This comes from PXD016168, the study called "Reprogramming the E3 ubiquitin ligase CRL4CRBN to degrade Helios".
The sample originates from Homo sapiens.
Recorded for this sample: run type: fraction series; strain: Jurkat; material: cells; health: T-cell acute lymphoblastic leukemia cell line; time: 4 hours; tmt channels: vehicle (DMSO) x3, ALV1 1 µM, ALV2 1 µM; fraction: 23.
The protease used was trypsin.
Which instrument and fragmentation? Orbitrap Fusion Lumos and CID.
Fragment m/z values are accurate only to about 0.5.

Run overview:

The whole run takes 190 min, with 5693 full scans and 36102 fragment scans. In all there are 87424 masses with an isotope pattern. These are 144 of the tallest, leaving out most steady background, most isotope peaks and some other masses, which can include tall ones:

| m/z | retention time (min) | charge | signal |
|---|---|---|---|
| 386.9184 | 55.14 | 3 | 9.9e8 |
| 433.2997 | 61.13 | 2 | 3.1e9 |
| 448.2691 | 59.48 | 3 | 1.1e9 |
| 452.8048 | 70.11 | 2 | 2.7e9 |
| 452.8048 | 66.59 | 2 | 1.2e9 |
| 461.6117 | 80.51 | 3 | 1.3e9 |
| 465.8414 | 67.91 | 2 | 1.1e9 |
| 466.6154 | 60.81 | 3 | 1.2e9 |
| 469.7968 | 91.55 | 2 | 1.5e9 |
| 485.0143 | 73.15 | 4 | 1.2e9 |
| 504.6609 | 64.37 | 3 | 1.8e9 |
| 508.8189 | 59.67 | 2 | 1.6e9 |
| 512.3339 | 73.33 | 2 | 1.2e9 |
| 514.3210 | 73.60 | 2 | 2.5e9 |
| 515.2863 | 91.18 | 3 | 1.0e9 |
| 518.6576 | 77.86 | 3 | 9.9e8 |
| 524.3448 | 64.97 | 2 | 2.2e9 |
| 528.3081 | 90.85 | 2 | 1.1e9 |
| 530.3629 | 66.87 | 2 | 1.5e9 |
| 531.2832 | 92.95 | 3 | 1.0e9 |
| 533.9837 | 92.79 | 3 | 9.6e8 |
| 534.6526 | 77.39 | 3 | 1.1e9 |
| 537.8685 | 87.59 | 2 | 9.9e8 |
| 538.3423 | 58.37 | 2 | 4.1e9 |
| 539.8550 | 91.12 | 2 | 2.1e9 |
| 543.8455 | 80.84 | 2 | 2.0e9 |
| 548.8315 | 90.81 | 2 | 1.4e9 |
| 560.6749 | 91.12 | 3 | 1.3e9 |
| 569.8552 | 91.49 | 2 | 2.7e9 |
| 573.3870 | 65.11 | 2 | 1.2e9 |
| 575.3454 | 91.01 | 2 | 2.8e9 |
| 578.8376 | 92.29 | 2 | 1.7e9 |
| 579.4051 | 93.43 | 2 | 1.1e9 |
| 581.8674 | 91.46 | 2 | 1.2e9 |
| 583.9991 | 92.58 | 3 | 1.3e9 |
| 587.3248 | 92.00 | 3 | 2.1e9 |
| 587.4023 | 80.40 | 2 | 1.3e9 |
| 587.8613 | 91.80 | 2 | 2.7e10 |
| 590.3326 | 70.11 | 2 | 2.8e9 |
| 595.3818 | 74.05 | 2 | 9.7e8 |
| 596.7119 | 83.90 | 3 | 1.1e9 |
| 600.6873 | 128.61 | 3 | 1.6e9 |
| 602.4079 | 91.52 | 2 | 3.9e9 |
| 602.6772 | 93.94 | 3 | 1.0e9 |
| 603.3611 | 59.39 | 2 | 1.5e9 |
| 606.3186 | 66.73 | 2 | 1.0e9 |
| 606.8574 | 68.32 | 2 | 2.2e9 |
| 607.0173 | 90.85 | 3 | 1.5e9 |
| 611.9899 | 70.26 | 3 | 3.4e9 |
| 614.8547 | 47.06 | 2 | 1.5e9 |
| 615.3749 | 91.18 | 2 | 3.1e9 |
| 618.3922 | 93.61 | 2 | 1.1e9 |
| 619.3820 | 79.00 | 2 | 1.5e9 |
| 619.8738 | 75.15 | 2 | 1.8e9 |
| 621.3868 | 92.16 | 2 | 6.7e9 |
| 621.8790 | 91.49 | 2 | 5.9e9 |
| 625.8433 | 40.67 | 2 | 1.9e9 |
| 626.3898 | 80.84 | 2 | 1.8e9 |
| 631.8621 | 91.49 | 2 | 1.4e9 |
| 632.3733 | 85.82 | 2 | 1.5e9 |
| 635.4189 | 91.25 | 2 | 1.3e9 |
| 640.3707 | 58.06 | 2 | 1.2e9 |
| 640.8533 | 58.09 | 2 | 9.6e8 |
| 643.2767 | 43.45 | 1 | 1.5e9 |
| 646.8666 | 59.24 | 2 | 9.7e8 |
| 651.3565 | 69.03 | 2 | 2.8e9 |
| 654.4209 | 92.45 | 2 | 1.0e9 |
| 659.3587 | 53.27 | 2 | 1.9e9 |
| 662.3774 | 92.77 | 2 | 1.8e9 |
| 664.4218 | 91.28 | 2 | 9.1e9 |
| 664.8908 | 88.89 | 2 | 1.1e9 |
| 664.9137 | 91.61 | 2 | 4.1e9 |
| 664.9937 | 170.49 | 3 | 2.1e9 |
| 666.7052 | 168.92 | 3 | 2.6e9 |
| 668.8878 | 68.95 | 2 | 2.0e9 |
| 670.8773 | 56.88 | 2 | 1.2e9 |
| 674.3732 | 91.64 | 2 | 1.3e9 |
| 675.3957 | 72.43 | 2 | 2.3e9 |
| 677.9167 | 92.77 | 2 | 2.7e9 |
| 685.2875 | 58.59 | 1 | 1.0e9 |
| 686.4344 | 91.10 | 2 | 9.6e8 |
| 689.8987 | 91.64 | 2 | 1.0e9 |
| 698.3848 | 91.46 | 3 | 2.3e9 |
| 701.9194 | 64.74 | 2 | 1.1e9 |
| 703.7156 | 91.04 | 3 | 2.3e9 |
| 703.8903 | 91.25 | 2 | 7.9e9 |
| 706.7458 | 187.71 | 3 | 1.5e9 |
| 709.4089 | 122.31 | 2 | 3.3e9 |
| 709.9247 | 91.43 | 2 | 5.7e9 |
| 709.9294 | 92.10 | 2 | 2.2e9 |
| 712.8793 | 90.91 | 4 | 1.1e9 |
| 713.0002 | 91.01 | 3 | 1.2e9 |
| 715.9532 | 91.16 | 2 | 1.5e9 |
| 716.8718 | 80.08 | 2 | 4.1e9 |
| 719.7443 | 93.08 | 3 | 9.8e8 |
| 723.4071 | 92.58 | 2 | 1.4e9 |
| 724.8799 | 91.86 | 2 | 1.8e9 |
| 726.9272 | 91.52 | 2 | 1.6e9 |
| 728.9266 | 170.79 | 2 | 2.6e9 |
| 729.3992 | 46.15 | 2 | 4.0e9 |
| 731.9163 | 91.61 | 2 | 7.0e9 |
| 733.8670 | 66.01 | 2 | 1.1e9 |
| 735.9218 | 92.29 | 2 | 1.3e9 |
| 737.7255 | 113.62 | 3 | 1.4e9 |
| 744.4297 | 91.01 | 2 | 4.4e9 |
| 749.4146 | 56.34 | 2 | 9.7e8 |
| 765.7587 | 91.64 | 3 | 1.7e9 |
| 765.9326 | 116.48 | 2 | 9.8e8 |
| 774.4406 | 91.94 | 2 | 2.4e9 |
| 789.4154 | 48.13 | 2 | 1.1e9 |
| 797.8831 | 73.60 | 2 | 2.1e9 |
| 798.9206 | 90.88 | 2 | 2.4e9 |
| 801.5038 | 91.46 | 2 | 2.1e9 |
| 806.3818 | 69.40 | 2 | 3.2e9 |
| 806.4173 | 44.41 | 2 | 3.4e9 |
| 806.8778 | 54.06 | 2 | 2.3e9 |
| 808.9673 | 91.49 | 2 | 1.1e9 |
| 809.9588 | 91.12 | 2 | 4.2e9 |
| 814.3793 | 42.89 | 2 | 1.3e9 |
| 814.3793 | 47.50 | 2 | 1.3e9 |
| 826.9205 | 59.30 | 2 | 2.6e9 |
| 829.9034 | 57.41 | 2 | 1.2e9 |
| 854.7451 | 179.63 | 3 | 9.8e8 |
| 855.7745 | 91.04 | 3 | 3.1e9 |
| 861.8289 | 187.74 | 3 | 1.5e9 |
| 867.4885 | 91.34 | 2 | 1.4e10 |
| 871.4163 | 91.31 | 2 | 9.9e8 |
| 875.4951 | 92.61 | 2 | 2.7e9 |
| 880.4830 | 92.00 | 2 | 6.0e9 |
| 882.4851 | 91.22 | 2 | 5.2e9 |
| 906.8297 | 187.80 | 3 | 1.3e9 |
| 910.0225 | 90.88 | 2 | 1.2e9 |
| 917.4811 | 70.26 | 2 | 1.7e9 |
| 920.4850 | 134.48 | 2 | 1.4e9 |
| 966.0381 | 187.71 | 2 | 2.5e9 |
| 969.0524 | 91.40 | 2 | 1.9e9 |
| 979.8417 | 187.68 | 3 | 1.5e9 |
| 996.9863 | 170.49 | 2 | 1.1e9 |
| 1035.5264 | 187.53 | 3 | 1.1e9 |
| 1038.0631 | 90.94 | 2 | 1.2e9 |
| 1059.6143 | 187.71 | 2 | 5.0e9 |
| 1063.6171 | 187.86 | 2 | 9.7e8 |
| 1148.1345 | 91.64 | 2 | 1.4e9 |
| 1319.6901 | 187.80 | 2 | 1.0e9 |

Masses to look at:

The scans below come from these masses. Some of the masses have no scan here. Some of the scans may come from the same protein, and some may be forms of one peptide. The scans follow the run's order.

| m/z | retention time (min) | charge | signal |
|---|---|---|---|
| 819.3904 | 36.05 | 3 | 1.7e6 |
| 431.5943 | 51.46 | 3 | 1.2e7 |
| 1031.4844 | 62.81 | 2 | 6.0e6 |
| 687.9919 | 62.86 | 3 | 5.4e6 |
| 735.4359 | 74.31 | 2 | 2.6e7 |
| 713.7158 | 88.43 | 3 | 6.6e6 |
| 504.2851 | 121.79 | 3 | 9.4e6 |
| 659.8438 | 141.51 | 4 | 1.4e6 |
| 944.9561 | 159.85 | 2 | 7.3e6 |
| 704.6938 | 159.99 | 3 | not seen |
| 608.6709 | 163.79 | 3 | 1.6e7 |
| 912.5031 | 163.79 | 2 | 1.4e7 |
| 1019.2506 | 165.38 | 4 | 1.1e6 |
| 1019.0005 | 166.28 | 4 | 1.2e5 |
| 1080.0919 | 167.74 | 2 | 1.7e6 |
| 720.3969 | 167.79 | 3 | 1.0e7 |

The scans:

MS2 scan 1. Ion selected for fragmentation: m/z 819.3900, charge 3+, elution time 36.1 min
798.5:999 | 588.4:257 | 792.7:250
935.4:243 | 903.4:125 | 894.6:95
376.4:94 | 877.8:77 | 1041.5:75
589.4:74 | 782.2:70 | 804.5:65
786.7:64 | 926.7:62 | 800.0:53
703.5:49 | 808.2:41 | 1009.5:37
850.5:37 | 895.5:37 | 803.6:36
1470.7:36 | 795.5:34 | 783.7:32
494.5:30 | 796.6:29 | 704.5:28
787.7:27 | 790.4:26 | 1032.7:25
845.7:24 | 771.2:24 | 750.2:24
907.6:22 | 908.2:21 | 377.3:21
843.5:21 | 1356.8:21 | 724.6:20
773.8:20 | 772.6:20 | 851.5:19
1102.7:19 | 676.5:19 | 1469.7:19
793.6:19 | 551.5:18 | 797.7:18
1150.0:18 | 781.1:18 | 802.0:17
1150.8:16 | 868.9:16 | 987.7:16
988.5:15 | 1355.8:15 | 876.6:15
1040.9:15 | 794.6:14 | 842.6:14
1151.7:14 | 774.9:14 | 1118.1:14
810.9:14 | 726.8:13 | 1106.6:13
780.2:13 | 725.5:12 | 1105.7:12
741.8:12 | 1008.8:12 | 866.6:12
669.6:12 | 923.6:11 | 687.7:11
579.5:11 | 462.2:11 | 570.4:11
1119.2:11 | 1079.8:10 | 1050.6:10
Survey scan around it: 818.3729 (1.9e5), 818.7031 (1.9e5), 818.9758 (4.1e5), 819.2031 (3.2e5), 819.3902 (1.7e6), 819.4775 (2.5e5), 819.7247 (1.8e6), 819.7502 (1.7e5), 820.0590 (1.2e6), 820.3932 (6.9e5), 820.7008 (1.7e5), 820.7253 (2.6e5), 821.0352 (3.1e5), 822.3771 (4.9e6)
Ions assigned: 376.4: y_1, 588.4: y_3, 703.5: y_4, 850.5: y_5, 494.5: y_6 2+, 782.2: y_11 2+, 377.3: b_1, 894.6: b_6, 1105.7: b_8, 1355.8: b_10, 935.4: b_14 2+, 724.6: y_10-H2O 2+, 589.4: y_3 isotope, 704.5: y_4 isotope, 851.5: y_5 isotope, 895.5: b_6 isotope
Ranking:
1) [+229.1629]-FTNSNTPNSYNHM[+15.9949]DPDK[+229.1629] - near certain
From: Torsin-1A-interacting protein 1 (TOR1AIP1, Q5JTV8)

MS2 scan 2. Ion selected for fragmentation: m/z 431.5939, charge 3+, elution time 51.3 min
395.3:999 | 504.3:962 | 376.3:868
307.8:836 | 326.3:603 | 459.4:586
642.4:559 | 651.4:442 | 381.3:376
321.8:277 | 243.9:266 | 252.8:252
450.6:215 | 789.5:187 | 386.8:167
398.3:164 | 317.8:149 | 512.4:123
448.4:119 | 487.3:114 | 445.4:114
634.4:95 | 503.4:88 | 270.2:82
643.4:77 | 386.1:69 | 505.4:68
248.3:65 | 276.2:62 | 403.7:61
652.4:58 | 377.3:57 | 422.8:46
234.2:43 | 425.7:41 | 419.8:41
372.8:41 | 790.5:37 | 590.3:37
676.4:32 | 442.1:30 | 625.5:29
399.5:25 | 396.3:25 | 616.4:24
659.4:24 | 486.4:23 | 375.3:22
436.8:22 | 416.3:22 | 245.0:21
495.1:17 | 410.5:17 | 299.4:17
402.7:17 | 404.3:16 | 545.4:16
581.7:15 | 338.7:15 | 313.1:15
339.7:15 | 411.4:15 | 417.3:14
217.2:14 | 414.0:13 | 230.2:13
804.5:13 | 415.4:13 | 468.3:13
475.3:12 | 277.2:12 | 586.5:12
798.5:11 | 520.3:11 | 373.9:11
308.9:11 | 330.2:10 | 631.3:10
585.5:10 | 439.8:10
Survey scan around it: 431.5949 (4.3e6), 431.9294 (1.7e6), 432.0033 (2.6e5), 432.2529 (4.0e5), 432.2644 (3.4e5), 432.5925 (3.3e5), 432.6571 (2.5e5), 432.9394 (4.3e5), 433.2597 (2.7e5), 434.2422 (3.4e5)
Ions assigned: 376.3: y_1, 504.3: y_2, 252.8: y_2 2+, 651.4: y_3, 326.3: y_3 2+, 448.4: y_5 2+, 512.4: y_6 2+, 590.3: y_7 2+, 270.2: b_2, 398.3: b_3, 248.3: b_4 2+, 642.4: b_5, 321.8: b_5 2+, 789.5: b_6, 395.3: b_6 2+, 459.4: b_7 2+, 486.4: y_2-H2O, 487.3: y_2-NH3, 634.4: y_3-NH3, 377.3: y_1 isotope, 505.4: y_2 isotope, 643.4: b_5 isotope, 652.4: y_3 isotope, 790.5: b_6 isotope
Ranking:
1) LRQPFFQK[+229.1629] - near certain
From: Protein SET (SET, Q01105) (or a close relative)

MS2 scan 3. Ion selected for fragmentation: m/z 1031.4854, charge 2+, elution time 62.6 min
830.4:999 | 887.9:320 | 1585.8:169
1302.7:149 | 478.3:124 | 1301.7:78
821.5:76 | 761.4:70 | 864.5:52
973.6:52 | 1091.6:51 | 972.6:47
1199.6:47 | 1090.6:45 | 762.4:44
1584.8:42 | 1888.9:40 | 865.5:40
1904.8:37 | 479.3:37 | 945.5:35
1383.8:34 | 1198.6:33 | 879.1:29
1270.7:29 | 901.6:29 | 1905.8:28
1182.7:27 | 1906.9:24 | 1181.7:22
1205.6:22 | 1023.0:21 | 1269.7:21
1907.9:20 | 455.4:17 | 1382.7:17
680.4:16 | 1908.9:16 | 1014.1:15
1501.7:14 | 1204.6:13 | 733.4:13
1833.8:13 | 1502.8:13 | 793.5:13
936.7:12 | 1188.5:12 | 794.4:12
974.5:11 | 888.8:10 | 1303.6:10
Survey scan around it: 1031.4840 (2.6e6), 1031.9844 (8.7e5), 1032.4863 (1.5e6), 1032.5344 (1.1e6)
Ions assigned: 478.3: y_4, 680.4: y_6, 793.5: y_7, 864.5: y_8, 1090.6: y_10, 1301.7: y_12, 887.9: y_14 2+, 1888.9: y_15, 761.4: b_4, 972.6: b_6, 1198.6: b_8, 1269.7: b_9, 1382.7: b_10, 1584.8: b_12, 1181.7: b_8-NH3, 830.4: y_13 2+ or a_5, 479.3: y_4 isotope, 762.4: b_4 isotope
Ranking:
1) [+42.0106]-MDDK[+229.1629]PNPEALSDSSER - near certain
From: Manganese-dependent ADP-ribose/CDP-alcohol diphosphatase (ADPRM, Q3LIE5)

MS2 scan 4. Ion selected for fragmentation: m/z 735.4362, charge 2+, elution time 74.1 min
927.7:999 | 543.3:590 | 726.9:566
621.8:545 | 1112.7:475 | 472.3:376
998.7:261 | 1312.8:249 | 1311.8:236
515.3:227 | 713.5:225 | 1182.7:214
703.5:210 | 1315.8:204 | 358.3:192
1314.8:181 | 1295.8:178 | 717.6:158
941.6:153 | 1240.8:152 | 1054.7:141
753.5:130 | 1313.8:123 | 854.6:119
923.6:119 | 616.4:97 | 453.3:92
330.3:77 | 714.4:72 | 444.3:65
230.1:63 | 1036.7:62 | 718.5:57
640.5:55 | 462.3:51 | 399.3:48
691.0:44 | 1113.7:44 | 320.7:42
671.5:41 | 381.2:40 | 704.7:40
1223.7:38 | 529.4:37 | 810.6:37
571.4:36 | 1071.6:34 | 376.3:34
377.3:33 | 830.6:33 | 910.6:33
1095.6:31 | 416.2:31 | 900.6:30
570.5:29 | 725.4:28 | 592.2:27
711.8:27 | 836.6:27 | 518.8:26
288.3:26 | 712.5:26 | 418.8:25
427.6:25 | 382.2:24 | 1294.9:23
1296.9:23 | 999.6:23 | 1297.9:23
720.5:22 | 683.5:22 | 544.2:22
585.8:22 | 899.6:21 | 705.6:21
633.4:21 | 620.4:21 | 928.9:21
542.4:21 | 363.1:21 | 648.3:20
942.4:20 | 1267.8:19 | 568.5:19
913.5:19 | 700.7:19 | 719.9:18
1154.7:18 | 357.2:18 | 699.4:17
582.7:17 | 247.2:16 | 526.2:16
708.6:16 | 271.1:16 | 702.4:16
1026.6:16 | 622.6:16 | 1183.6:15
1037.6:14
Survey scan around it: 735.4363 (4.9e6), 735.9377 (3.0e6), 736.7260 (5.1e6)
Ions assigned: 288.3: y_2, 416.2: y_3, 529.4: y_4, 616.4: y_5, 717.6: y_6, 830.6: y_7, 927.7: y_8, 998.7: y_9, 1112.7: y_10, 358.3: b_1, 472.3: b_2, 543.3: b_3, 640.5: b_4, 753.5: b_5, 854.6: b_6, 941.6: b_7, 1054.7: b_8, 1182.7: b_9, 1295.8: b_10, 399.3: y_3-NH3, 910.6: y_8-NH3, 1095.6: y_10-NH3, 836.6: b_6-H2O, 923.6: b_7-H2O, 1036.7: b_8-H2O, 330.3: a_1, 444.3: a_2, 515.3: a_3, 726.9: p-H2O 2+, 544.2: b_3 isotope, 718.5: y_6 isotope, 999.6: y_9 isotope, 1113.7: y_10 isotope, 1183.6: b_9 isotope, 1296.9: b_10 isotope
Ranking:
1) [+229.1629]-QNAPLTSIQIR - near certain
From: Protein NEDD1 (NEDD1, Q8NHV4)

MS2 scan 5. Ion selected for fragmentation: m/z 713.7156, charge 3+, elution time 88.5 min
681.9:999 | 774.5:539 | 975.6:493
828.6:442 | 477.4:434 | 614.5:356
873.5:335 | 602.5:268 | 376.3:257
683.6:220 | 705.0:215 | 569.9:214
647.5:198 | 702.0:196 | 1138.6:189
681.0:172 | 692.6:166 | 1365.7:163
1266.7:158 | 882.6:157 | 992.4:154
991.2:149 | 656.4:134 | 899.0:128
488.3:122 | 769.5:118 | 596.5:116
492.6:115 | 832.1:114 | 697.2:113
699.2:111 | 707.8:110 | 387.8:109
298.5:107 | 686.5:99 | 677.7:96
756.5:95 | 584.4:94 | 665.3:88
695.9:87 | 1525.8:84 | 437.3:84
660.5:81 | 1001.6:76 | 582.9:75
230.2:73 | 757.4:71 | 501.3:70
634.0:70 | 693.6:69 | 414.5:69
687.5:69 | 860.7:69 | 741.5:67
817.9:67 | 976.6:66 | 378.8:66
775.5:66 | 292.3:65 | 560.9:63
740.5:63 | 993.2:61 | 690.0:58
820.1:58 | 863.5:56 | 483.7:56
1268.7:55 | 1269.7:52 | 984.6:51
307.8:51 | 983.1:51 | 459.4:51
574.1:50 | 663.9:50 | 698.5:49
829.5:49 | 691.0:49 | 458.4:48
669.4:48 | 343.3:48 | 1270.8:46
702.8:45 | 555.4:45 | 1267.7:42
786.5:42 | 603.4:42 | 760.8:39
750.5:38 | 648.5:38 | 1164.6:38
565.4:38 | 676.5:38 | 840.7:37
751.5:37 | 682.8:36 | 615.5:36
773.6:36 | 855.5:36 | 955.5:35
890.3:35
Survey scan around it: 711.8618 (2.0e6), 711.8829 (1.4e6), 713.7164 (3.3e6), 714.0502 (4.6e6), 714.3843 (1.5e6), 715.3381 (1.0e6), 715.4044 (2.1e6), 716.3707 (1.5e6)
Ions assigned: 376.3: y_1, 477.4: y_2, 614.5: y_3, 307.8: y_3 2+, 774.5: y_4, 387.8: y_4 2+, 873.5: y_5, 437.3: y_5 2+, 1001.6: y_6, 1164.6: y_7, 582.9: y_7 2+, 656.4: y_8 2+, 769.5: y_10 2+, 820.1: y_11 2+, 863.5: y_12 2+, 899.0: y_13 2+, 343.3: b_1, 414.5: b_2, 501.3: b_3, 602.5: b_4, 828.6: b_6, 975.6: b_7, 488.3: b_7 2+, 1138.6: b_8, 569.9: b_8 2+, 1266.7: b_9, 634.0: b_9 2+, 1365.7: b_10, 683.6: b_10 2+, 1525.8: b_11, 832.1: b_12 2+, 882.6: b_13 2+, 459.4: y_2-H2O, 596.5: y_3-H2O, 756.5: y_4-H2O, 855.5: y_5-H2O, 984.6: y_6-NH3, 647.5: y_8-H2O 2+, 584.4: b_4-H2O, 560.9: b_8-H2O 2+, 707.8: p-H2O 3+, 603.4: b_4 isotope, 615.5: y_3 isotope, 775.5: y_4 isotope, 829.5: b_6 isotope, 976.6: b_7 isotope, 1267.7: b_9 isotope
Ranking:
1) [+229.1629]-LASTPEFYQVC[+57.0215]HTK[+229.1629] - near certain
From: Actin-related protein 3 (ACTR3, P61158)

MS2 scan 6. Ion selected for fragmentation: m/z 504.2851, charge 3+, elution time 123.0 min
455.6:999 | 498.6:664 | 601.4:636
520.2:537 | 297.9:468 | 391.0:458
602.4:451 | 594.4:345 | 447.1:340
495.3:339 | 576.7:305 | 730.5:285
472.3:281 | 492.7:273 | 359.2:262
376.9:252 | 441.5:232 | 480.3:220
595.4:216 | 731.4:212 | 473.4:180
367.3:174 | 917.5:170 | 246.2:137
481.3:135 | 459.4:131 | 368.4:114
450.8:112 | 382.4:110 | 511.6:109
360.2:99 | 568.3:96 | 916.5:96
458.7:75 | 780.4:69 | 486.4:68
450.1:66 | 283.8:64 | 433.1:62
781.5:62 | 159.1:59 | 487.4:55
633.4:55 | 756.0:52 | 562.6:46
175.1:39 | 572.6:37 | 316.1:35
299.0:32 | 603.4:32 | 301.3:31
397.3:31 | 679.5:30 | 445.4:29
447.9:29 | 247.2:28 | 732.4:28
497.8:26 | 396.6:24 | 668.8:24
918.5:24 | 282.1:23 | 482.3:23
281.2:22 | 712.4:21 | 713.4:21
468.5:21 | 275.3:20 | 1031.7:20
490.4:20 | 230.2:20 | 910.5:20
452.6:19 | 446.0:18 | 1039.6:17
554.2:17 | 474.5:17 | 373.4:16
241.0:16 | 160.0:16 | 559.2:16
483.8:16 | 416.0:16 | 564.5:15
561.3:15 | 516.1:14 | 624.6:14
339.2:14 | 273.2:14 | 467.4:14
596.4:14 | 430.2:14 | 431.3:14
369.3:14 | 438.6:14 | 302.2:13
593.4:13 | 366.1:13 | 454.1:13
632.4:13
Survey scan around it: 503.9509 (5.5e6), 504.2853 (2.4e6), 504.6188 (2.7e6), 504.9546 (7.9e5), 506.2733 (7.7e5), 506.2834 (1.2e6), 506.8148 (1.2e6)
Ions assigned: 175.1: y_1, 246.2: y_2, 359.2: y_3, 472.3: y_4, 601.4: y_5, 301.3: y_5 2+, 730.5: y_6, 916.5: y_7, 458.7: y_7 2+, 367.3: b_1, 480.3: b_2, 594.4: b_3, 297.9: b_3 2+, 780.4: b_4, 391.0: b_4 2+, 455.6: b_5 2+, 520.2: b_6 2+, 576.7: b_7 2+, 712.4: y_6-H2O, 159.1: imm. W
Ranking:
1) [+229.1629]-HINWEELLAR as its M+1 isotope - very likely
2) [+229.1629]-ELEEYLEK[+229.1629] - long shot
More than one sequence is compatible with the scan.
From: Ribosomal protein S6 kinase beta-1 (RPS6KB1, P23443)

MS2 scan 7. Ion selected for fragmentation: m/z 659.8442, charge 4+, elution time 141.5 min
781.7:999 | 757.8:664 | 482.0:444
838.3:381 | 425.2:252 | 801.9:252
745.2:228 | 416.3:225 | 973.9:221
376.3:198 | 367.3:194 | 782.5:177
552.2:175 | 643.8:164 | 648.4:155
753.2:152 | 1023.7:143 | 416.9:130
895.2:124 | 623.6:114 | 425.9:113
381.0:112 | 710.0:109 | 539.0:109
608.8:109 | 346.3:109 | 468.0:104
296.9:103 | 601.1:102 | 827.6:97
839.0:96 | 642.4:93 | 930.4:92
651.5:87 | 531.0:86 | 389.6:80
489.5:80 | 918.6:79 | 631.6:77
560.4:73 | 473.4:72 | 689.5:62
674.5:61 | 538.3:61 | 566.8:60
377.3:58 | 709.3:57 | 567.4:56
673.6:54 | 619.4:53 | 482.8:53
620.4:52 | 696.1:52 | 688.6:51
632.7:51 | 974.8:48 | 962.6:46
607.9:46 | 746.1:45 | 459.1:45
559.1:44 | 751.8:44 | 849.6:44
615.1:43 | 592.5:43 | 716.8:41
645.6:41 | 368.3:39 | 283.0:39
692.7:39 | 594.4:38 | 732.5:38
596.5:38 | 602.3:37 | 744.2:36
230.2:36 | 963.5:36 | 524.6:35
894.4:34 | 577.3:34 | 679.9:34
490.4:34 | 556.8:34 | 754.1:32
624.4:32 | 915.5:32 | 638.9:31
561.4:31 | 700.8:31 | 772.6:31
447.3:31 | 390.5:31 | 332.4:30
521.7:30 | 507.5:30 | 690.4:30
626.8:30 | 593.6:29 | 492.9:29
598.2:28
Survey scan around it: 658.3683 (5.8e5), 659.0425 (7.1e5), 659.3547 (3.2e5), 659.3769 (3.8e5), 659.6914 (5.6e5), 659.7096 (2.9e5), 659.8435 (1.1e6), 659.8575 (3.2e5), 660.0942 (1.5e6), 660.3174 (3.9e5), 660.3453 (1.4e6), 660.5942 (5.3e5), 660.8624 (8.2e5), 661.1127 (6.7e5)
Ions assigned: 552.2: y_4, 689.5: y_5, 781.7: y_13 2+, 838.3: y_14 2+, 930.4: y_16 2+, 973.9: y_17 2+, 757.8: y_20 3+, 367.3: b_1, 592.5: b_3, 296.9: b_3 2+, 346.3: b_4 2+, 849.6: b_6, 425.2: b_6 2+, 962.6: b_7, 482.0: b_7 2+, 753.2: y_12 2+ or b_12 2+, 368.3: b_1 isotope, 690.4: y_5 isotope, 963.5: b_7 isotope
Ranking:
1) [+229.1629]-HPQVSALLGEEDEEALHYLTR - near certain
From: Protein SET (SET, Q01105)

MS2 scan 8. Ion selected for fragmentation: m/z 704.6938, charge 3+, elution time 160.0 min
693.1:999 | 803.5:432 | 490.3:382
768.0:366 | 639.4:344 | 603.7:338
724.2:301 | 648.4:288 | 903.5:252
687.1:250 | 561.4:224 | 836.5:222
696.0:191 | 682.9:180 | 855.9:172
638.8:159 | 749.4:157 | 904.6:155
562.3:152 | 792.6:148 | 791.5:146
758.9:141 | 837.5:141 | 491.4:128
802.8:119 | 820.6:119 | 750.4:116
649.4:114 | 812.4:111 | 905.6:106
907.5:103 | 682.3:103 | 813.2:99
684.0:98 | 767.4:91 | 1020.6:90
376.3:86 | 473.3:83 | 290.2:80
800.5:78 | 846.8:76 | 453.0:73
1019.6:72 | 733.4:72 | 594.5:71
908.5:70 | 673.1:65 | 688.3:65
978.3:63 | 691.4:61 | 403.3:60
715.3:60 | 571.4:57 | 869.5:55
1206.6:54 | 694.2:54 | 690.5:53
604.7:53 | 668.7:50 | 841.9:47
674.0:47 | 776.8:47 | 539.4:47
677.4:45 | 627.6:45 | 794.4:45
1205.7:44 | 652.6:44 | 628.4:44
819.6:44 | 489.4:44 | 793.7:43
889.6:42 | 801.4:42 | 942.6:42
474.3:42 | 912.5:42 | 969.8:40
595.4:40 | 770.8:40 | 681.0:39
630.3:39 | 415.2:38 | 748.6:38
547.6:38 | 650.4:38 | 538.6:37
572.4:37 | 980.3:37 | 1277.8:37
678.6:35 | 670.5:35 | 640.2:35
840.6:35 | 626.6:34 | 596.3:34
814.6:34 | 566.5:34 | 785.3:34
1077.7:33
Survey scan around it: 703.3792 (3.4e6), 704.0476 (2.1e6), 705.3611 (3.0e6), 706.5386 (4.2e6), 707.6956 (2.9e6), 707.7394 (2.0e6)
Ions assigned: 290.2: y_2, 403.3: y_3, 490.3: y_4, 561.4: y_5, 648.4: y_6, 749.4: y_7, 836.5: y_8, 907.5: y_9, 571.4: b_3, 791.5: b_5, 1019.6: b_7, 1205.7: b_9, 603.7: b_9 2+, 638.8: b_10 2+, 682.3: b_11 2+, 855.9: b_15 2+, 473.3: y_4-NH3, 724.2: b_12-H2O 2+, 491.4: y_4 isotope, 649.4: y_6 isotope, 837.5: y_8 isotope, 908.5: y_9 isotope
Ranking:
1) [+229.1629]-DLLGYLN[+0.9840]GEASTSASIDR - very likely
From: Parafibromin (CDC73, Q6P1J9)

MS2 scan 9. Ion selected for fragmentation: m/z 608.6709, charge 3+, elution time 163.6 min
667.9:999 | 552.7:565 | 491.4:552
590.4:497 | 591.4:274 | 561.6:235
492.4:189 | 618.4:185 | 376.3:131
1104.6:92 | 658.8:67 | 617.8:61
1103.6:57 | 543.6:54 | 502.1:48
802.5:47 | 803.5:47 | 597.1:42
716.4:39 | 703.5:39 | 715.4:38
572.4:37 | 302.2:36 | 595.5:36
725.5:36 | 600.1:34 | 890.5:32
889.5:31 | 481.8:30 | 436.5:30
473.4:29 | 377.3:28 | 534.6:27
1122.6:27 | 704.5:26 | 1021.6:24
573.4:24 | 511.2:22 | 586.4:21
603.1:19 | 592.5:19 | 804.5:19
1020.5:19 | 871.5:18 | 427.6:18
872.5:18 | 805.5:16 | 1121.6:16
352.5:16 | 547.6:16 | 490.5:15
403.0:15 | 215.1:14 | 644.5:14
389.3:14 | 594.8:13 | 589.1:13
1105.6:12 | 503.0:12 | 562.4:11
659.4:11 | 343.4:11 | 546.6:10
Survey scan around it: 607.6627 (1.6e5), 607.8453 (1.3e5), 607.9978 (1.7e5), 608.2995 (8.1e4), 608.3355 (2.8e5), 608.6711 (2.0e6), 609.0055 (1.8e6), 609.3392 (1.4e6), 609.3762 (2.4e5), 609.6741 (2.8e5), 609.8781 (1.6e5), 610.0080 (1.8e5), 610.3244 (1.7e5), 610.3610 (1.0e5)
Ions assigned: 376.3: y_1, 491.4: y_2, 590.4: y_3, 703.5: y_4, 715.4: b_4, 802.5: b_5, 889.5: b_6, 1020.5: b_7, 1121.6: b_8, 561.6: b_8 2+, 617.8: b_9 2+, 667.9: b_10 2+, 473.4: y_2-H2O, 572.4: y_3-H2O, 1103.6: b_8-H2O, 552.7: b_8-H2O 2+, 377.3: y_1 isotope, 492.4: y_2 isotope
Ranking:
1) [+229.1629]-IWDASSMTLVDK[+229.1629] - near certain
From: Protein NEDD1 (NEDD1, Q8NHV4)

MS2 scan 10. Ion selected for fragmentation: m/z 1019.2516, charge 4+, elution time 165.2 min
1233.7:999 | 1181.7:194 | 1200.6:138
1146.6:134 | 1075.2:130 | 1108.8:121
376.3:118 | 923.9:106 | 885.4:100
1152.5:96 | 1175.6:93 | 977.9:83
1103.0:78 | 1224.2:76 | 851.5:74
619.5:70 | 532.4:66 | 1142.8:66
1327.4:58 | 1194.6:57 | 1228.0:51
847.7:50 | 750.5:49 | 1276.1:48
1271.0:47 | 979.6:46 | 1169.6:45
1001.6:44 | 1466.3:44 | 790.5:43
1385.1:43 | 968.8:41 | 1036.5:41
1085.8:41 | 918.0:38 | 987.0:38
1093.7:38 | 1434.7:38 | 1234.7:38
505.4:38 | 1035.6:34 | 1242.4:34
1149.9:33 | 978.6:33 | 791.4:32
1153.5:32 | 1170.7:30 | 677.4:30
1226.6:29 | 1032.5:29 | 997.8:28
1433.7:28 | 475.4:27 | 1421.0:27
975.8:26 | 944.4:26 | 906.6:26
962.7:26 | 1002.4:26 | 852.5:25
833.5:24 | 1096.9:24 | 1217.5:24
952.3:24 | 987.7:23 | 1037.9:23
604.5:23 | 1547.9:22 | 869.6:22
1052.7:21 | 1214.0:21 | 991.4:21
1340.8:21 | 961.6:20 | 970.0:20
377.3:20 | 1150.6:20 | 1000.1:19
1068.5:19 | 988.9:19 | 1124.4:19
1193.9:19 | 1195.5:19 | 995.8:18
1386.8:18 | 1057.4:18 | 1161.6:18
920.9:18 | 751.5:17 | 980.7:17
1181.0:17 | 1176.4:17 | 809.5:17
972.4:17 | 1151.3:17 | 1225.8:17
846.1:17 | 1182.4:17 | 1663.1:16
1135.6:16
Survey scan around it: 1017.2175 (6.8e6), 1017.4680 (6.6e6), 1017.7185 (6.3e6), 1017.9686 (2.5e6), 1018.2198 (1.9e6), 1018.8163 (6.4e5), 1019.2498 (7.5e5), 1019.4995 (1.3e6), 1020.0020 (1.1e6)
Ions assigned: 376.3: y_1, 475.4: y_2, 532.4: y_3, 619.5: y_4, 979.6: y_7, 1142.8: y_8, 1085.8: b_18 2+, 885.4: b_22 3+, 923.9: b_23 3+, 1466.3: b_24 2+, 977.9: b_24 3+, 1547.9: b_25 2+, 1152.5: b_28 3+, 1181.7: b_29 3+, 1200.6: b_30 3+, 1233.7: b_31 3+, 961.6: y_7-H2O, 1075.2: y_25 3+ or b_26 3+, 1108.8: y_26 3+ or b_27 3+, 1146.6: b_28-H2O 3+ or b_28-NH3 3+, 1175.6: b_29-H2O 3+ or b_29-NH3 3+, 377.3: y_1 isotope, 980.7: y_7 isotope
Ranking:
1) [+229.1629]-AVAAAHTFFVGNPEHMEMQQNLDYYQTMSGVK[+229.1629] as its M+1 isotope - very likely
From: Prolyl 3-hydroxylase 1 (P3H1, Q32P28)

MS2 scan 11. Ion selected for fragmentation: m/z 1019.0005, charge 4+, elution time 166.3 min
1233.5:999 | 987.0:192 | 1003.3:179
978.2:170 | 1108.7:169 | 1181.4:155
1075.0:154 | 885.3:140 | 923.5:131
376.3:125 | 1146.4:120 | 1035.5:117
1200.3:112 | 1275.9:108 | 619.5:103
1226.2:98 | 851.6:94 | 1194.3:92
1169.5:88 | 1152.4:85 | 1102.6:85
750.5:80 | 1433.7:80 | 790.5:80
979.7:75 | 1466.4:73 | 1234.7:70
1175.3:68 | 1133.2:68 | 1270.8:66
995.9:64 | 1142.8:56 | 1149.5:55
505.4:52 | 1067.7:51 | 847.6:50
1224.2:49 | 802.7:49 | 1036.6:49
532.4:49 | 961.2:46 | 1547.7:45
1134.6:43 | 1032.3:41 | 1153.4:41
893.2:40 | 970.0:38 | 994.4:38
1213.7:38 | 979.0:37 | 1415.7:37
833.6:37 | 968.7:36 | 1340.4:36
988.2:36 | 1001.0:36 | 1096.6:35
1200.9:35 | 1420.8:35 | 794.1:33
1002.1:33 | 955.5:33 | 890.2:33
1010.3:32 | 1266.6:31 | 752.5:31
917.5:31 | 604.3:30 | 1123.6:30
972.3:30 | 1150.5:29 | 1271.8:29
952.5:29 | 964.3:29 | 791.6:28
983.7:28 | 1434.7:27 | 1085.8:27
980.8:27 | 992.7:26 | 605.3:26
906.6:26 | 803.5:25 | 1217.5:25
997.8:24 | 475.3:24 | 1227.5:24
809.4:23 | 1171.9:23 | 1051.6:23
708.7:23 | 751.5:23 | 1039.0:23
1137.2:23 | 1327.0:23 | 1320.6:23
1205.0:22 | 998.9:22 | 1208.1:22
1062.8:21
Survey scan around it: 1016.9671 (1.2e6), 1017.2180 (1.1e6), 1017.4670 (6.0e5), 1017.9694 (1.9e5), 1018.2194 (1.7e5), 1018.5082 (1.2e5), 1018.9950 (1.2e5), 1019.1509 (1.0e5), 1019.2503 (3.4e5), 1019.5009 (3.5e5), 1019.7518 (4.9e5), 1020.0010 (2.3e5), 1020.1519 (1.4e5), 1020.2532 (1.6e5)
Ions assigned: 475.3: y_2, 532.4: y_3, 619.5: y_4, 979.7: y_7, 1142.8: y_8, 1420.8: y_10, 955.5: b_16 2+, 1213.7: b_20 2+, 885.3: b_22 3+, 923.5: b_23 3+, 978.2: b_24 3+, 1152.4: b_28 3+, 1181.4: b_29 3+, 1200.3: b_30 3+, 1233.5: b_31 3+, 750.5: y_5 or b_6, 851.6: y_6 or b_7, 1075.0: y_25 3+ or b_26 3+, 1108.7: y_26 3+ or b_27 3+, 980.8: y_7 isotope
Ranking:
1) [+229.1629]-AVAAAHTFFVGNPEHMEMQQNLDYYQTMSGVK[+229.1629] - near certain
From: Prolyl 3-hydroxylase 1 (P3H1, Q32P28)

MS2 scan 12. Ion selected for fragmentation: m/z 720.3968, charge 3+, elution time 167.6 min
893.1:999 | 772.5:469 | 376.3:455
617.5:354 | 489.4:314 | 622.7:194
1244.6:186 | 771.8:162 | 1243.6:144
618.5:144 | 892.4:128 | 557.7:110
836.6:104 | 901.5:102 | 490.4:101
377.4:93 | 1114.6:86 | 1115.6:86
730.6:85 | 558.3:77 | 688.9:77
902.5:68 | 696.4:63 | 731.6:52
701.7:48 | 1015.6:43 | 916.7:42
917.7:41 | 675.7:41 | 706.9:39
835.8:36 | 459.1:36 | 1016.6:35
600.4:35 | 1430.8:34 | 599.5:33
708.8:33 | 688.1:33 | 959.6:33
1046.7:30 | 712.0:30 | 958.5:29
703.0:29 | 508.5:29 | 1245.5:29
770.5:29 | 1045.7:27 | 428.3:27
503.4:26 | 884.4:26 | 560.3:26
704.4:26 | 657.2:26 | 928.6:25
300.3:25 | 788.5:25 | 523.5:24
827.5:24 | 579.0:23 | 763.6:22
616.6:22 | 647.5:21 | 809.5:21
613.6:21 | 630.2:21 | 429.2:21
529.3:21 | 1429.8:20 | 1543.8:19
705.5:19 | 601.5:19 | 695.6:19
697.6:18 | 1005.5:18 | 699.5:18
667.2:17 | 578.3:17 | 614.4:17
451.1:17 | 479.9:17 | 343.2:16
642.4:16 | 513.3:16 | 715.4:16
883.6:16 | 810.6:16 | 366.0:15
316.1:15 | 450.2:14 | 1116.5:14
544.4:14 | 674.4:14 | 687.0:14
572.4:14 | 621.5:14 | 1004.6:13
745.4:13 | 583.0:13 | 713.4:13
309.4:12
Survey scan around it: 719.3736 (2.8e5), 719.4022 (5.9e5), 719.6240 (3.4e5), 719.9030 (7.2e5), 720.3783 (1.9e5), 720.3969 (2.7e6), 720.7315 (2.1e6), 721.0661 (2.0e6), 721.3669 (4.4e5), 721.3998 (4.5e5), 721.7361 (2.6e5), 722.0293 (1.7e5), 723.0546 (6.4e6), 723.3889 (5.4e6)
Ions assigned: 376.3: y_1, 489.4: y_2, 617.5: y_3, 730.6: y_4, 916.7: y_5, 1045.7: y_6, 523.5: y_6 2+, 788.5: b_5, 901.5: b_6, 958.5: b_7, 1015.6: b_8, 1114.6: b_9, 557.7: b_9 2+, 1243.6: b_10, 622.7: b_10 2+, 1429.8: b_11, 771.8: b_12 2+, 599.5: y_3-H2O, 770.5: b_5-H2O, 377.4: y_1 isotope, 490.4: y_2 isotope, 618.5: y_3 isotope, 731.6: y_4 isotope, 902.5: b_6 isotope, 1016.6: b_8 isotope
Ranking:
1) [+229.1629]-EGEENIGGVEWLQIK[+229.1629] - near certain
From: General transcription factor 3C polypeptide 6 (GTF3C6, Q969F1)

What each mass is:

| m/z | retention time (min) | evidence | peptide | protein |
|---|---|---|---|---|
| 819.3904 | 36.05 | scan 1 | [+229.1629]-FTNSNTPNSYNHM[+15.9949]DPDK[+229.1629] | TOR1AIP1 |
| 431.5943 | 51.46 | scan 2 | LRQPFFQK[+229.1629] | SET (or a close relative) |
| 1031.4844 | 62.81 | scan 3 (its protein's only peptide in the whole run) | [+42.0106]-MDDK[+229.1629]PNPEALSDSSER | ADPRM (rests on one peptide) |
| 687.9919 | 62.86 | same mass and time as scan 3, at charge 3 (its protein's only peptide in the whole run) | [+42.0106]-MDDK[+229.1629]PNPEALSDSSER | ADPRM (rests on one peptide) |
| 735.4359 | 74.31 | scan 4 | [+229.1629]-QNAPLTSIQIR | NEDD1 |
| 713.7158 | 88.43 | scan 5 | [+229.1629]-LASTPEFYQVC[+57.0215]HTK[+229.1629] | ACTR3 |
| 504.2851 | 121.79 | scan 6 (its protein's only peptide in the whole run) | [+229.1629]-HINWEELLAR as its M+1 isotope | RPS6KB1 (rests on one peptide) |
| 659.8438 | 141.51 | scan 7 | [+229.1629]-HPQVSALLGEEDEEALHYLTR | SET |
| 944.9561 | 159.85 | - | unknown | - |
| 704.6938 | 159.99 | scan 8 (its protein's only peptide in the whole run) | [+229.1629]-DLLGYLN[+0.9840]GEASTSASIDR | CDC73 (rests on one peptide) |
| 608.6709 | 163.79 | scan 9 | [+229.1629]-IWDASSMTLVDK[+229.1629] | NEDD1 |
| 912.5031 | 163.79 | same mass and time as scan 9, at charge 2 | [+229.1629]-IWDASSMTLVDK[+229.1629] | NEDD1 |
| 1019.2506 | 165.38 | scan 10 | [+229.1629]-AVAAAHTFFVGNPEHMEMQQNLDYYQTMSGVK[+229.1629] as its M+1 isotope | P3H1 |
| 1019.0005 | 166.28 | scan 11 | [+229.1629]-AVAAAHTFFVGNPEHMEMQQNLDYYQTMSGVK[+229.1629] | P3H1 |
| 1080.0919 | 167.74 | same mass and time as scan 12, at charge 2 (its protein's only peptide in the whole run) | [+229.1629]-EGEENIGGVEWLQIK[+229.1629] | GTF3C6 (rests on one peptide) |
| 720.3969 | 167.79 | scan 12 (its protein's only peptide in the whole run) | [+229.1629]-EGEENIGGVEWLQIK[+229.1629] | GTF3C6 (rests on one peptide) |

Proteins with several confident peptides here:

- Scans 2 and 7: 2 peptides of Protein SET (SET, Q01105). These scans cover residues 76-83 and 102-122 of its 290 residues. 1 of the peptides could also come from a close relative.
- Scans 4 and 9: 2 peptides of Protein NEDD1 (NEDD1, Q8NHV4). These scans cover residues 16-27 and 580-590 of its 660 residues.